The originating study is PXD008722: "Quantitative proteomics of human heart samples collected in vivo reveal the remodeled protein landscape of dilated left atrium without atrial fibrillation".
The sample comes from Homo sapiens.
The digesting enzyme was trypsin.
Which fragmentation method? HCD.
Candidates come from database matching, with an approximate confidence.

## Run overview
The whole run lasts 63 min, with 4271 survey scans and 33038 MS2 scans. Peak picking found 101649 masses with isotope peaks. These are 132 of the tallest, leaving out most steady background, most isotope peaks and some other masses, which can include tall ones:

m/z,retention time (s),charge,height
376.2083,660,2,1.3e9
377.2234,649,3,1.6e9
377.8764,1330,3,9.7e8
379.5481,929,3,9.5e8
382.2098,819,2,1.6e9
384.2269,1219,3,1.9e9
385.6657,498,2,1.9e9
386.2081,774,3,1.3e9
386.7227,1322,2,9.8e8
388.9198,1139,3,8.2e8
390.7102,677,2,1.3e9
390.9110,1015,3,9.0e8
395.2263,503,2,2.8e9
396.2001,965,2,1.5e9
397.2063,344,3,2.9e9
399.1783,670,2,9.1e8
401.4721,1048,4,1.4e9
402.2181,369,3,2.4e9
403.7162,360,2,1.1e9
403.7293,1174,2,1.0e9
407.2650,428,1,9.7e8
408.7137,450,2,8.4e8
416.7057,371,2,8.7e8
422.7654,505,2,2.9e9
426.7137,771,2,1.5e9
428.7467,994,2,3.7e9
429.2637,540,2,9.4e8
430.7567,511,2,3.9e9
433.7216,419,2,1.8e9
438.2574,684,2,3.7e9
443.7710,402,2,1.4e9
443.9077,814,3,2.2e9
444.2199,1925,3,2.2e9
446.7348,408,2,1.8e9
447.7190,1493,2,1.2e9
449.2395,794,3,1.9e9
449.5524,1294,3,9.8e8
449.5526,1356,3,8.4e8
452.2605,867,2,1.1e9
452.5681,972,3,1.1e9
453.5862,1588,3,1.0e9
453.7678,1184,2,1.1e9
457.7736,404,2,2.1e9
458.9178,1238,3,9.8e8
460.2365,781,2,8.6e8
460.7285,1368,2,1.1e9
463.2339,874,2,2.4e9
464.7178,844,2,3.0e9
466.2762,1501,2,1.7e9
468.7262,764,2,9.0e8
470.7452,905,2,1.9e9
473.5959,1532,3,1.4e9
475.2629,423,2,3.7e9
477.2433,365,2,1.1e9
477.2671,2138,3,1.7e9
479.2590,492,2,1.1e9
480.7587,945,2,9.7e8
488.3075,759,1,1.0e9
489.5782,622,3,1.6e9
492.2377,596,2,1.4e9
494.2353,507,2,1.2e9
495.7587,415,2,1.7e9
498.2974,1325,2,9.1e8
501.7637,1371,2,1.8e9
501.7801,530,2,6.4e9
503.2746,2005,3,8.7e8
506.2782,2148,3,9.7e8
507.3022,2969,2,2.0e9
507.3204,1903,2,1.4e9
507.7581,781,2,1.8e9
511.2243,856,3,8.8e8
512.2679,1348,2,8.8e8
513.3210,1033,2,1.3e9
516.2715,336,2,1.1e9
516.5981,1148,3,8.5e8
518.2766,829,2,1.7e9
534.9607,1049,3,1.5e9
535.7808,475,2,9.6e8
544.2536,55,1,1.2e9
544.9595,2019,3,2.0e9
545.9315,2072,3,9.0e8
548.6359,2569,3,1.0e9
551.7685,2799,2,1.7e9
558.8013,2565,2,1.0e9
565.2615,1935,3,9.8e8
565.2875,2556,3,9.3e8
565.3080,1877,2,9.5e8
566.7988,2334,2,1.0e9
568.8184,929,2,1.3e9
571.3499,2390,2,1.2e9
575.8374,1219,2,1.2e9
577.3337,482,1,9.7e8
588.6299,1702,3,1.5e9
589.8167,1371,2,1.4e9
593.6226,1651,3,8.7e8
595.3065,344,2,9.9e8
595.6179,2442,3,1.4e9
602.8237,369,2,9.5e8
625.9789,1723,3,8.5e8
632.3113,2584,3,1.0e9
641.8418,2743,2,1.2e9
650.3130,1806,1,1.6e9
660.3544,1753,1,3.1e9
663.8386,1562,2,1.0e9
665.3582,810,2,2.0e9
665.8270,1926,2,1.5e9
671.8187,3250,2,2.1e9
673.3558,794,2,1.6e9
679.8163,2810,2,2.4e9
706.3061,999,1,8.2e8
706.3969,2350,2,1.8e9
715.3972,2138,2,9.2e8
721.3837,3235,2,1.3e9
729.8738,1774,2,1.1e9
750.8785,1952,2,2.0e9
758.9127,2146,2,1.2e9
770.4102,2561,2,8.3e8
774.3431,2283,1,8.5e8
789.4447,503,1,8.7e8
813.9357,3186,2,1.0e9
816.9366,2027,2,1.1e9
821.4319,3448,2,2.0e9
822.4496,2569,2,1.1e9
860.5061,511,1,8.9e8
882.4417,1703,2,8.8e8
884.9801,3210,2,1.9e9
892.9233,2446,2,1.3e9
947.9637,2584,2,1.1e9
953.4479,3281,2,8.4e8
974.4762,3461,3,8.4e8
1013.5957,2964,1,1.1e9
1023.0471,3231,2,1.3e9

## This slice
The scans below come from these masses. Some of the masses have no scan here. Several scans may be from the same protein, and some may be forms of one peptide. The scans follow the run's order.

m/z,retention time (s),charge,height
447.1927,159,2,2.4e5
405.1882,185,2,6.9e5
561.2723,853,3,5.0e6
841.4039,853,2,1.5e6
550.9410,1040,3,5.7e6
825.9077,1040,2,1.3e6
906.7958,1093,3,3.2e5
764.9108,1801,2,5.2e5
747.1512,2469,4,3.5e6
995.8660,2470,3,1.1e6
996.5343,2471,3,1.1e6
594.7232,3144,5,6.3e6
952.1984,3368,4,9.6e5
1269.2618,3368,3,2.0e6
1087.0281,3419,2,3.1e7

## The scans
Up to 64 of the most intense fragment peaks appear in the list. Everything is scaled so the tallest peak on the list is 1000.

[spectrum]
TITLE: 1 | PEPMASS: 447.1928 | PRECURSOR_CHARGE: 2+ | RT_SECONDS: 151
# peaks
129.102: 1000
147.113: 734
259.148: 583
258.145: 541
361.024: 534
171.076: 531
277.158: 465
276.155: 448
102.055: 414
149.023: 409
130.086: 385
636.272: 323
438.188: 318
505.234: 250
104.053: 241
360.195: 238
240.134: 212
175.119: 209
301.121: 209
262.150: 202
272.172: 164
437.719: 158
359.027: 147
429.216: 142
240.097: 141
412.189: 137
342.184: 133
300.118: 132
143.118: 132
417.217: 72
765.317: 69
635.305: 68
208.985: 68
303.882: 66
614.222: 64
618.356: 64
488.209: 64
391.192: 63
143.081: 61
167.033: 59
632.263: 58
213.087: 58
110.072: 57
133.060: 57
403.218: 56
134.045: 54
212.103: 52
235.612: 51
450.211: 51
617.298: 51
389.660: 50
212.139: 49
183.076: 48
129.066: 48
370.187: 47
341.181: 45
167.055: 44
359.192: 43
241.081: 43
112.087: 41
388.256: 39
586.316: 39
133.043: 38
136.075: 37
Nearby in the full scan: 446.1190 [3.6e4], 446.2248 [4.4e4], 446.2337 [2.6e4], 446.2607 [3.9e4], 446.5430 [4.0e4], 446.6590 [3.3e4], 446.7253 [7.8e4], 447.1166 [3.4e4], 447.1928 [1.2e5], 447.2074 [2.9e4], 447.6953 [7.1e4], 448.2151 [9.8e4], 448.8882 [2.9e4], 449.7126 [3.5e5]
Peptide candidates:
1. QEMNESR 0.99
Ions assigned:
- immonium E, 102.055
- y5, 636.272
- parent-H2O++, 438.188
- y4, 505.234
- immonium M, 104.053
- y1, 175.119
- y2, 262.150
- b2-H2O, 240.097
- y6, 765.317
- b5-H2O, 614.222
- y4-NH3, 488.209
- y3, 391.192
- b2-NH3, 241.081
- immonium R-NH3, 112.087

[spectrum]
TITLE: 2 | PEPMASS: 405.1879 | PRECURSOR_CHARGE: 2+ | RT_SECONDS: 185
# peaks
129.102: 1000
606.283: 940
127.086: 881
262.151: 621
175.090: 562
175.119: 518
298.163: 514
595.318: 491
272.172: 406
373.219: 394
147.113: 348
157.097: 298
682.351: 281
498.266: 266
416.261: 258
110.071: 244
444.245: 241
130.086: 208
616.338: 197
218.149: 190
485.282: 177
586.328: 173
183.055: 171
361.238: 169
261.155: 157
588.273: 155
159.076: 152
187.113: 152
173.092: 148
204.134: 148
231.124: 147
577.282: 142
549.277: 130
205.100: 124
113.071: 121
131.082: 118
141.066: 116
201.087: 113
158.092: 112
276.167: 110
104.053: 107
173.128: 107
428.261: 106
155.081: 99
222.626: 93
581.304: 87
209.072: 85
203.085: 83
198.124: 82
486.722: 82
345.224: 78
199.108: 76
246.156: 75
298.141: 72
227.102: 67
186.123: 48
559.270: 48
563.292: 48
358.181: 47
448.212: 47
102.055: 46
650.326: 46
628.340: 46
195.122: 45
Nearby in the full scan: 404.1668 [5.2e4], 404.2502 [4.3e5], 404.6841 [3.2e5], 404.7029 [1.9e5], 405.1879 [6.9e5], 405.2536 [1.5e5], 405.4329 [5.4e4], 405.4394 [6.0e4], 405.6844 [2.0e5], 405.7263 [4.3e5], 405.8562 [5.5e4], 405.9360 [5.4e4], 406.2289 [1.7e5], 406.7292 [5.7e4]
Peptide candidates:
1. TMETAEK 0.45
2. AMGTADSR selected as M+1 0.15
Ions assigned for the leading candidate:
- y1-H2O, 129.102
- y1, 147.113
- y1-NH3, 130.086
- y5, 577.282
- a2, 205.100
- immonium M, 104.053
- y5-H2O, 559.270
- immonium E, 102.055

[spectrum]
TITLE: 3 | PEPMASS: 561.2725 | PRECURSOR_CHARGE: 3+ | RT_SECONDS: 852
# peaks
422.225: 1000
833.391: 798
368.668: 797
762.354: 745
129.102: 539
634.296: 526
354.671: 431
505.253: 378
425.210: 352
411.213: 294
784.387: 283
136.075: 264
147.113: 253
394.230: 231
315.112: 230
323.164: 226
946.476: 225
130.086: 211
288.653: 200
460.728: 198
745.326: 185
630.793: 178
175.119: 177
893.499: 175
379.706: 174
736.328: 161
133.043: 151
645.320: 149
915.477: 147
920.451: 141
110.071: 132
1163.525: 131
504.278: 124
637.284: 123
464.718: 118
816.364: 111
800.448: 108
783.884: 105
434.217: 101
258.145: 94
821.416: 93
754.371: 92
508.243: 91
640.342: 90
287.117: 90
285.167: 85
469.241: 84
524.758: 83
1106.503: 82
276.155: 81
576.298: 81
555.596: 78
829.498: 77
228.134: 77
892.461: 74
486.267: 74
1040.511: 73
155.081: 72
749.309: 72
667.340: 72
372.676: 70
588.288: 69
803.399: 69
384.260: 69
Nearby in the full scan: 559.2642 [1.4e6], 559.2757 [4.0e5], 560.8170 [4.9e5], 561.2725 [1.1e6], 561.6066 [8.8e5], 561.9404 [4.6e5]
Peptide candidates:
1. RQHPGC[Carbamidomethyl]LAQEAC[Carbamidomethyl]VR 0.99
Ions assigned:
- b3, 422.225
- y7, 833.391
- b6++, 368.668
- y6, 762.354
- y5, 634.296
- y4, 505.253
- b7++, 425.210
- a3, 394.230
- PGC[Carbamidomethyl] internal, 315.112
- y8, 946.476
- b5++, 288.653
- b8++, 460.728
- y6-NH3, 745.326
- y11++, 630.793
- y1, 175.119
- b6, 736.328
- immonium C(cam), 133.043
- b8, 920.451
- immonium H, 110.071
- y10, 1163.525
- y7-NH3, 816.364
- y3, 434.217
- b2, 285.167
- b9++, 524.758
- y9, 1106.503
- b5, 576.298
- parent-NH3+++, 555.596
- PG internal, 155.081
- y6-H2O++, 372.676

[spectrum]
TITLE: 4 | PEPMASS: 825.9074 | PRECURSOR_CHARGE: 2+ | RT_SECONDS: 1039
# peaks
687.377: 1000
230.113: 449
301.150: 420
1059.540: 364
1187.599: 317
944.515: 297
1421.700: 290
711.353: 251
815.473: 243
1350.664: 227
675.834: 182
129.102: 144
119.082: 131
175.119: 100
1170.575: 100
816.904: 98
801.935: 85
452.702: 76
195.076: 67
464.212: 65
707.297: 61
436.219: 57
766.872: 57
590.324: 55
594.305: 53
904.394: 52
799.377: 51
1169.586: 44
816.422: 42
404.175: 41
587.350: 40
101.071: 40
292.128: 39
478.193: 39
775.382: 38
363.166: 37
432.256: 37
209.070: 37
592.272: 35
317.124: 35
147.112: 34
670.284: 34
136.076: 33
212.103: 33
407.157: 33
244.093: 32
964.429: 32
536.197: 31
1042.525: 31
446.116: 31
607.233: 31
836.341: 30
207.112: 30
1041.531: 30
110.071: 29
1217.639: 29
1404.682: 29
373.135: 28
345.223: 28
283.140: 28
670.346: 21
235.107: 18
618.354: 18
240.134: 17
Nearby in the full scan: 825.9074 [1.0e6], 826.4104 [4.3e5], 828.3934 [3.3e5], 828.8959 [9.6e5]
Peptide candidates:
1. TQAYQDQ[Deamidated]KPGTSGLR 0.99
Ions assigned:
- y7, 687.377
- b2, 230.113
- b3, 301.150
- y10, 1059.540
- y11, 1187.599
- y9, 944.515
- y13, 1421.700
- y13++, 711.353
- y8, 815.473
- y12, 1350.664
- y12++, 675.834
- y1, 175.119
- y11-NH3, 1170.575
- parent-H2O++, 816.904
- b4, 464.212
- b6, 707.297
- a4, 436.219
- y14-NH3++, 766.872
- y6, 590.324
- y11++, 594.305
- y11-H2O, 1169.586
- immonium Q, 101.071
- YQ internal, 292.128
- AYQD internal, 478.193
- y14++, 775.382
- QAY internal, 363.166
- y4, 432.256
- b5, 592.272
- immonium Y, 136.076
- b2-H2O, 212.103
- YQD internal, 407.157
- QD internal, 244.093
- b8, 964.429
- YQDQ[Deamidated] internal, 536.197
- y10-H2O iso1, 1042.525
- b7, 836.341
- AY-CO internal, 207.112
- y10-H2O, 1041.531
- y13-NH3, 1404.682
- QDQ[Deamidated] internal, 373.135
- y3, 345.223
- b3-H2O, 283.140
- y7-NH3, 670.346
- AY internal, 235.107

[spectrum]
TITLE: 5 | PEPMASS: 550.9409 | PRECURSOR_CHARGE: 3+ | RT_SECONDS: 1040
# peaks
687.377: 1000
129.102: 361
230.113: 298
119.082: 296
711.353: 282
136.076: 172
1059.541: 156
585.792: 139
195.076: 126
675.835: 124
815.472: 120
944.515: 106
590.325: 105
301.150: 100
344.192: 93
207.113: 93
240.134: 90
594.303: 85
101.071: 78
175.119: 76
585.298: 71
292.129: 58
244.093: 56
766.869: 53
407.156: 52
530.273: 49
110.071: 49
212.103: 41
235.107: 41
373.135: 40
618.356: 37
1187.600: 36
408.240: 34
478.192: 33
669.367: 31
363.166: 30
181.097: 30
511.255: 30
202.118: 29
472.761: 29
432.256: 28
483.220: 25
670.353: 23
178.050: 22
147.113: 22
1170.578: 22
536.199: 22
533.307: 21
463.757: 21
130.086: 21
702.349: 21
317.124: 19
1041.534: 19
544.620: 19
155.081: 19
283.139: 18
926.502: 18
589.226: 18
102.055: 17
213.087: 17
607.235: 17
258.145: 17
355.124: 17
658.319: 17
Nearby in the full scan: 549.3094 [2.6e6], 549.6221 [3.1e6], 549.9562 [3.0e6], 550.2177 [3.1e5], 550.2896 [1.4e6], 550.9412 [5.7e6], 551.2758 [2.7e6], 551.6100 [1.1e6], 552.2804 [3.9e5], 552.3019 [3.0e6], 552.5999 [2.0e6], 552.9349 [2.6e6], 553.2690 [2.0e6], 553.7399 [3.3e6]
The same neutral mass as scan 4, in a different charge state and at about the same time. Recurring here: that scan's y7, y8, y9, y10, y11, y11++, y12++ and y13++.
Peptide candidates:
1. TQAYQDQ[Deamidated]KPGTSGLR 0.99
Ions assigned:
- y7, 687.377
- b2, 230.113
- y13++, 711.353
- immonium Y, 136.076
- y10, 1059.541
- y11-NH3++, 585.792
- y12++, 675.835
- y8, 815.472
- y9, 944.515
- y6, 590.325
- b3, 301.150
- y7++, 344.192
- AY-CO internal, 207.113
- y11++, 594.303
- immonium Q, 101.071
- y1, 175.119
- y11-H2O++, 585.298
- YQ internal, 292.129
- QD internal, 244.093
- y14-NH3++, 766.869
- YQD internal, 407.156
- y10++, 530.273
- b2-H2O, 212.103
- AY internal, 235.107
- QDQ[Deamidated] internal, 373.135
- y11, 1187.600
- y8++, 408.240
- AYQD internal, 478.192
- y7-H2O, 669.367
- QAY internal, 363.166
- a2, 202.118
- y9++, 472.761
- y4, 432.256
- y7-NH3, 670.353
- y11-NH3, 1170.578
- YQDQ[Deamidated] internal, 536.199
- y5, 533.307
- y9-H2O++, 463.757
- y13-H2O++, 702.349
- y10-H2O, 1041.534
- PG internal, 155.081
- b3-H2O, 283.139
- y9-H2O, 926.502
- b2-NH3, 213.087
- Q[Deamidated]K internal, 258.145

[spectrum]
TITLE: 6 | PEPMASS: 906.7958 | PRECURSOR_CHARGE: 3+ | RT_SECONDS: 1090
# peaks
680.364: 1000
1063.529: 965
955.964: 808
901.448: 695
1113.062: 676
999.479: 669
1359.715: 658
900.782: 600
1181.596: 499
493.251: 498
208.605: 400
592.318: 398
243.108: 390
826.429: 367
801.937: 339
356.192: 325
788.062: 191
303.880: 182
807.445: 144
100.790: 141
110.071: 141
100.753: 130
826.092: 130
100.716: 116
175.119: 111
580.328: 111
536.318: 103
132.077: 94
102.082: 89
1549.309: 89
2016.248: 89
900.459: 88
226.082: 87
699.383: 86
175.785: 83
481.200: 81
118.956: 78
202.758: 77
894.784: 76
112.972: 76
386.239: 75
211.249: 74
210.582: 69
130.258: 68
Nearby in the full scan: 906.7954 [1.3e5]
Peptide candidates:
1. NQIHVKSPPREGSQGELTPANSQSR selected as M+1 0.90
Ions assigned:
- y20++, 1063.529
- y18++, 955.964
- y21++, 1113.062
- y19++, 999.479
- parent-NH3+++, 900.782
- y22++, 1181.596
- b4, 493.251
- b5, 592.318
- b2, 243.108
- b3, 356.192
- y22+++, 788.062
- b7, 807.445
- immonium H, 110.071
- y1, 175.119
- parent-H2O+++, 900.459
- b2-NH3, 226.082

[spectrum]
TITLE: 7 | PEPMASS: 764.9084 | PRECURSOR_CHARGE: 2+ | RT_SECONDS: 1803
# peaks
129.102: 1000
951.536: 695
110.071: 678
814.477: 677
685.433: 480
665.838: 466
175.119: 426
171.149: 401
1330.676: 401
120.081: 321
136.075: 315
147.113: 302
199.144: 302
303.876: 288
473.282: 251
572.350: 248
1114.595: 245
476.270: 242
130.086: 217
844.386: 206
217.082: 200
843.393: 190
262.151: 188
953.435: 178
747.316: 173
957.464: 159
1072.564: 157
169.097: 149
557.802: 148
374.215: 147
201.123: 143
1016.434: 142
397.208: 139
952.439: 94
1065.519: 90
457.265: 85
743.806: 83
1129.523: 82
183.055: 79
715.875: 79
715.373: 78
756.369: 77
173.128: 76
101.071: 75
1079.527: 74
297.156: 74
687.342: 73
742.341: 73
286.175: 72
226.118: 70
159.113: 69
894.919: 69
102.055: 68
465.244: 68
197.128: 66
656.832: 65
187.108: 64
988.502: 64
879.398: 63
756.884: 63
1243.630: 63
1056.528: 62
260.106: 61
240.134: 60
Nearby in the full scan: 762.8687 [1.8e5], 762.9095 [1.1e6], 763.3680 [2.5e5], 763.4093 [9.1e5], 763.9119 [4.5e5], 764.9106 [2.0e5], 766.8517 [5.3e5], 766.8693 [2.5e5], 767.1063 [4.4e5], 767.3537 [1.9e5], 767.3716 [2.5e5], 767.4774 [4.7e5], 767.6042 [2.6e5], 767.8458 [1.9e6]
Peptide candidates:
1. VVSQ[Deamidated]YHELVVQAR 0.99
Ions assigned:
- y8, 951.536
- immonium H, 110.071
- y7, 814.477
- y6, 685.433
- y11++, 665.838
- y1, 175.119
- a2, 171.149
- y11, 1330.676
- immonium Y, 136.075
- b2, 199.144
- y4, 473.282
- y5, 572.350
- y9, 1114.595
- y8++, 476.270
- b7, 844.386
- SQ[Deamidated] internal, 217.082
- b8, 957.464
- VS-H2O internal, 169.097
- y9++, 557.802
- y3, 374.215
- b4-H2O, 397.208
- y12++ iso1, 715.875
- y12++, 715.373
- immonium Q, 101.071
- b3, 286.175
- VS-CO internal, 159.113
- immonium E, 102.055
- y11-H2O++, 656.832
- VS internal, 187.108
- y10, 1243.630
- b9, 1056.528

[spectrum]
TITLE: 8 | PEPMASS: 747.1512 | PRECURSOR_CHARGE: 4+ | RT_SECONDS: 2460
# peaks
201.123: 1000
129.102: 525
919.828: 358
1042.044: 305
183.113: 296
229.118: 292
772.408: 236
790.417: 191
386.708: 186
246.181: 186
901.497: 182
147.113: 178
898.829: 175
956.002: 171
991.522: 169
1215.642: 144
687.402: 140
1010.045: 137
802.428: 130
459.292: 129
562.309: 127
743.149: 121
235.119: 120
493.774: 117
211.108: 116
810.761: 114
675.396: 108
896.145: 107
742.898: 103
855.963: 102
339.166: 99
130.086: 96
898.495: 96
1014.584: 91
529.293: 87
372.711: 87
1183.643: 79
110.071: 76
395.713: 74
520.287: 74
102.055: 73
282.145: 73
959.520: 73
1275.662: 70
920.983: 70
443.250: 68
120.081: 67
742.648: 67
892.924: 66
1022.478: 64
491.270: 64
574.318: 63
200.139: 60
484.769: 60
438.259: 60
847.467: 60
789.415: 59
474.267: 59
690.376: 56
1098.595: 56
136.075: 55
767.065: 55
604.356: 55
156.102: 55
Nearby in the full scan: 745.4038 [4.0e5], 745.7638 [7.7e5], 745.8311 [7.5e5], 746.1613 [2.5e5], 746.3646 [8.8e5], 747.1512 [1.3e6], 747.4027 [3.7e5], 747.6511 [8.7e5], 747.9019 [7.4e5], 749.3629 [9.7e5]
Peptide candidates:
1. EVAGAKPHITAAEGKLHNM[Oxidation]IVDLDNVVK 0.99
Ions assigned:
- a2, 201.123
- y1-H2O, 129.102
- y26+++, 919.828
- y19++, 1042.044
- b2, 229.118
- b8-H2O, 772.408
- b8, 790.417
- b8-H2O++, 386.708
- y2, 246.181
- y8, 901.497
- y1, 147.113
- y17++, 956.002
- y18++, 991.522
- y22++, 1215.642
- y6, 687.402
- y19-CH4SO++, 1010.045
- y7, 802.428
- y4, 459.292
- parent-NH3++++ iso1, 743.149
- PH internal, 235.119
- b10-H2O++, 493.774
- b2-H2O, 211.108
- y22+++, 810.761
- y25+++, 896.145
- parent-NH3++++, 742.898
- b17++, 855.963
- b4-H2O, 339.166
- y1-NH3, 130.086
- y9, 1014.584
- b11-H2O++, 529.293
- y22-CH4SO++, 1183.643
- immonium H, 110.071
- b8++, 395.713
- PHITA internal, 520.287
- a1, 102.055
- b3-H2O, 282.145
- y18-CH4SO++, 959.520
- b13, 1275.662
- b9-H2O++, 443.250
- parent-H2O++++, 742.648
- y5, 574.318
- AK internal, 200.139
- y20++, 1098.595
- b22+++, 767.065

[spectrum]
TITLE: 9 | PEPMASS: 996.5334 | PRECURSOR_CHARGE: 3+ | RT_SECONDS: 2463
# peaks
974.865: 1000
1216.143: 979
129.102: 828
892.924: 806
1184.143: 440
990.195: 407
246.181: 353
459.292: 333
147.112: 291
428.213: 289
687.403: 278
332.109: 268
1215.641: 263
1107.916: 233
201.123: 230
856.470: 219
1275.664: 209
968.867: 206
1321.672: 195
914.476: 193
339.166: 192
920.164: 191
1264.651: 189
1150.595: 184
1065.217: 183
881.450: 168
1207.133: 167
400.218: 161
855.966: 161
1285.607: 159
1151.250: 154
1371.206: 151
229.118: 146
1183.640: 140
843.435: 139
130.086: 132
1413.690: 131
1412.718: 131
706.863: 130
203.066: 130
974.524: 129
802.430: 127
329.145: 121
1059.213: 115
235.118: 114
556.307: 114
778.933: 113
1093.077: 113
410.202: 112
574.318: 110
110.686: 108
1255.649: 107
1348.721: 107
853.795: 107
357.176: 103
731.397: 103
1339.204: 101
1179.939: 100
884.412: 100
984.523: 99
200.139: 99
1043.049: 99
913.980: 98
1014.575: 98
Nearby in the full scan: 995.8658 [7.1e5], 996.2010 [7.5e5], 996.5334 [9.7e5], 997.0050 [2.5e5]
Peptide candidates:
1. EVAGAKPHITAAEGKLHNM[Oxidation]IVDLDNVVK selected as M+2 0.99
Ions assigned:
- y22++ iso1, 1216.143
- y1-H2O, 129.102
- y22-CH4SO++ iso1, 1184.143
- parent-NH3+++, 990.195
- y2, 246.181
- y4, 459.292
- y1, 147.112
- b5, 428.213
- y6, 687.403
- y22++, 1215.641
- a2, 201.123
- b17++ iso1, 856.470
- b13, 1275.664
- b4-H2O, 339.166
- y22-NH3++, 1207.133
- a5, 400.218
- b17++, 855.966
- b2, 229.118
- y22-CH4SO++, 1183.640
- y1-NH3, 130.086
- y12, 1412.718
- y12++, 706.863
- y7, 802.430
- DNV internal, 329.145
- b6, 556.307
- b5-H2O, 410.202
- y5, 574.318
- y12-CH4SO, 1348.721
- b4, 357.176
- b20++, 1043.049
- y9, 1014.575

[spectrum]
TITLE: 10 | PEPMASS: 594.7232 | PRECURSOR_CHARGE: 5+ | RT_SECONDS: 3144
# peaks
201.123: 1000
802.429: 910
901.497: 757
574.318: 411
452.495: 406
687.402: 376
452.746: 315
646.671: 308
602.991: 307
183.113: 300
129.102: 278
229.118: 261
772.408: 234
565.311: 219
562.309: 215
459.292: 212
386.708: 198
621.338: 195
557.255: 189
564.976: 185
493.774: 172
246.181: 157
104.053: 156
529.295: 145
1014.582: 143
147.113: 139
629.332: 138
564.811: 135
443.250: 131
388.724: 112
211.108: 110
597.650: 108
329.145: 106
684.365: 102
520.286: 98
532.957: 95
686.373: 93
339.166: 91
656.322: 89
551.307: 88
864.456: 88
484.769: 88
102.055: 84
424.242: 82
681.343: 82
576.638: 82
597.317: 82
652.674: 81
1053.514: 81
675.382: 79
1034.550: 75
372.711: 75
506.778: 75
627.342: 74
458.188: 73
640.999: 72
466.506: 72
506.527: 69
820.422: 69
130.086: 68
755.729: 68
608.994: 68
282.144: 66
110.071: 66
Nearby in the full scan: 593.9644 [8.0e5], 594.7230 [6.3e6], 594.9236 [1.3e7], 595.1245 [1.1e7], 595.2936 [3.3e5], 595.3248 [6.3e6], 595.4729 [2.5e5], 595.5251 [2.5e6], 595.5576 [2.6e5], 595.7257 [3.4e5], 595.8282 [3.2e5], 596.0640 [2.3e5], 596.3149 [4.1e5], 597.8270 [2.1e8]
Compared with scan 8, the neutral mass is about 16.00 Da lighter. Recurring here: that scan's y1, y2, y4, y5, y6, y7, y8 and y9.
Peptide candidates:
1. EVAGAKPHITAAEGKLHNMIVDLDNVVK 0.90
Ions assigned:
- a2, 201.123
- y7, 802.429
- y8, 901.497
- y5, 574.318
- y6, 687.402
- y1-H2O, 129.102
- b2, 229.118
- b8-H2O, 772.408
- y4, 459.292
- b8-H2O++, 386.708
- b10-H2O++, 493.774
- y2, 246.181
- immonium M, 104.053
- b11-H2O++, 529.295
- y9, 1014.582
- y1, 147.113
- b13-H2O++, 629.332
- b12-H2O++, 564.811
- b9-H2O++, 443.250
- b2-H2O, 211.108
- DNV internal, 329.145
- PHITA internal, 520.286
- b4-H2O, 339.166
- a1, 102.055
- b19+++, 652.674
- DLDN internal, 458.188
- y1-NH3, 130.086
- b18+++, 608.994
- b3-H2O, 282.144
- immonium H, 110.071

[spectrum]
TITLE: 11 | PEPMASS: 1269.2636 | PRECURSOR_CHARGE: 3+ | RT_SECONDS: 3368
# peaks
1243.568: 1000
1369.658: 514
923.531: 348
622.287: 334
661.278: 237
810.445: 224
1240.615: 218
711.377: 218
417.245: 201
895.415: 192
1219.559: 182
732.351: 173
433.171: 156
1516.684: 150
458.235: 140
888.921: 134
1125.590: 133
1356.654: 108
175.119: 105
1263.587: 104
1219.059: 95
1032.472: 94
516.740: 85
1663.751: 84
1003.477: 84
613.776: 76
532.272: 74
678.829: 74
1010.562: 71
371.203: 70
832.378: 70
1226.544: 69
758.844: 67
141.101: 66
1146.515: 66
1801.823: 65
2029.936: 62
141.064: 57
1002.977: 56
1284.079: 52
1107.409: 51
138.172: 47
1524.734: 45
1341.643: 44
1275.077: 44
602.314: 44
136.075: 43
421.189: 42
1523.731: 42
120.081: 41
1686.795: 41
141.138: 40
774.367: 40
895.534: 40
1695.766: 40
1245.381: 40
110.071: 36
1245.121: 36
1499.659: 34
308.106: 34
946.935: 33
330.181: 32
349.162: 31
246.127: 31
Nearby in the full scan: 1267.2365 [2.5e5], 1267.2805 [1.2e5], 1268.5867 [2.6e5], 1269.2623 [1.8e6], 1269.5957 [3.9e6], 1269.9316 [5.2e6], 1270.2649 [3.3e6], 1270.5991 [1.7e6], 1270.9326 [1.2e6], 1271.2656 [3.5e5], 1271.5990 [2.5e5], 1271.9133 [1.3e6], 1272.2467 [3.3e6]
Peptide candidates:
1. [Acetyl]-ATRSPGVVISDDEPGYDLDLFC[Carbamidomethyl]IPNHYAEDLER 0.99
Ions assigned:
- y10, 1243.568
- b13, 1369.658
- b9, 923.531
- y10++, 622.287
- PGYDLD internal, 661.278
- b8, 810.445
- b12, 1240.615
- b7, 711.377
- y3, 417.245
- y7, 895.415
- y20++ iso1, 1219.559
- y6, 732.351
- PGYD internal, 433.171
- y12, 1516.684
- b4, 458.235
- y14++, 888.921
- b11, 1125.590
- y11, 1356.654
- y1, 175.119
- parent-NH3+++, 1263.587
- y20++, 1219.059
- y8, 1032.472
- y8++, 516.740
- y13, 1663.751
- y16++ iso1, 1003.477
- y10-NH3++, 613.776
- y4, 532.272
- y11++, 678.829
- b10, 1010.562
- b3, 371.203
- y13++, 832.378
- y10-NH3, 1226.544
- y12++, 758.844
- y9, 1146.515
- b17, 1801.823
- b19, 2029.936
- y16++, 1002.977
- b15 iso1, 1524.734
- y21-NH3++, 1275.077
- immonium Y, 136.075
- LFC[Carbamidomethyl] internal, 421.189
- b15, 1523.731
- immonium F, 120.081
- b16, 1686.795
- a9, 895.534
- immonium H, 110.071
- y12-NH3, 1499.659
- FC[Carbamidomethyl] internal, 308.106
- PNH internal, 349.162

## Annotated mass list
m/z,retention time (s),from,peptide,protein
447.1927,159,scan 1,QEMNESR,PRPH
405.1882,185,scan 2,TMETAEK (only a guess),"SUGP2, if the peptide is right"
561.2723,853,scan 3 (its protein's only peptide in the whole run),RQHPGC[Carbamidomethyl]LAQEAC[Carbamidomethyl]VR,EHHADH (rests on one peptide)
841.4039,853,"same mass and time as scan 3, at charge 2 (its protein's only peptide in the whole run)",RQHPGC[Carbamidomethyl]LAQEAC[Carbamidomethyl]VR,EHHADH (rests on one peptide)
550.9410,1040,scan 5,TQAYQDQ[Deamidated]KPGTSGLR,PGM1
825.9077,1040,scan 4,TQAYQDQ[Deamidated]KPGTSGLR,PGM1
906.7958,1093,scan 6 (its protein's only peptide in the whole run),NQIHVKSPPREGSQGELTPANSQSR selected as M+1,GPS1 (rests on one peptide)
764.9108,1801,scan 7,VVSQ[Deamidated]YHELVVQAR,IMMT
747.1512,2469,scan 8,EVAGAKPHITAAEGKLHNM[Oxidation]IVDLDNVVK,IMMT
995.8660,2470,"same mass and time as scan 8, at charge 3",EVAGAKPHITAAEGKLHNM[Oxidation]IVDLDNVVK,IMMT
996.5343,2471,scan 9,EVAGAKPHITAAEGKLHNM[Oxidation]IVDLDNVVK selected as M+2,IMMT
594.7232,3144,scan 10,EVAGAKPHITAAEGKLHNMIVDLDNVVK,IMMT
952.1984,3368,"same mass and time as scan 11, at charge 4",[Acetyl]-ATRSPGVVISDDEPGYDLDLFC[Carbamidomethyl]IPNHYAEDLER,HPRT1
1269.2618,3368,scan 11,[Acetyl]-ATRSPGVVISDDEPGYDLDLFC[Carbamidomethyl]IPNHYAEDLER,HPRT1
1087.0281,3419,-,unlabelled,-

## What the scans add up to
- Scans 7, 8, 9 and 10: 2 peptides of MICOS complex subunit MIC60 (IMMT, Q16891). These scans cover residues 316-343 and 354-366 of its 758 residues.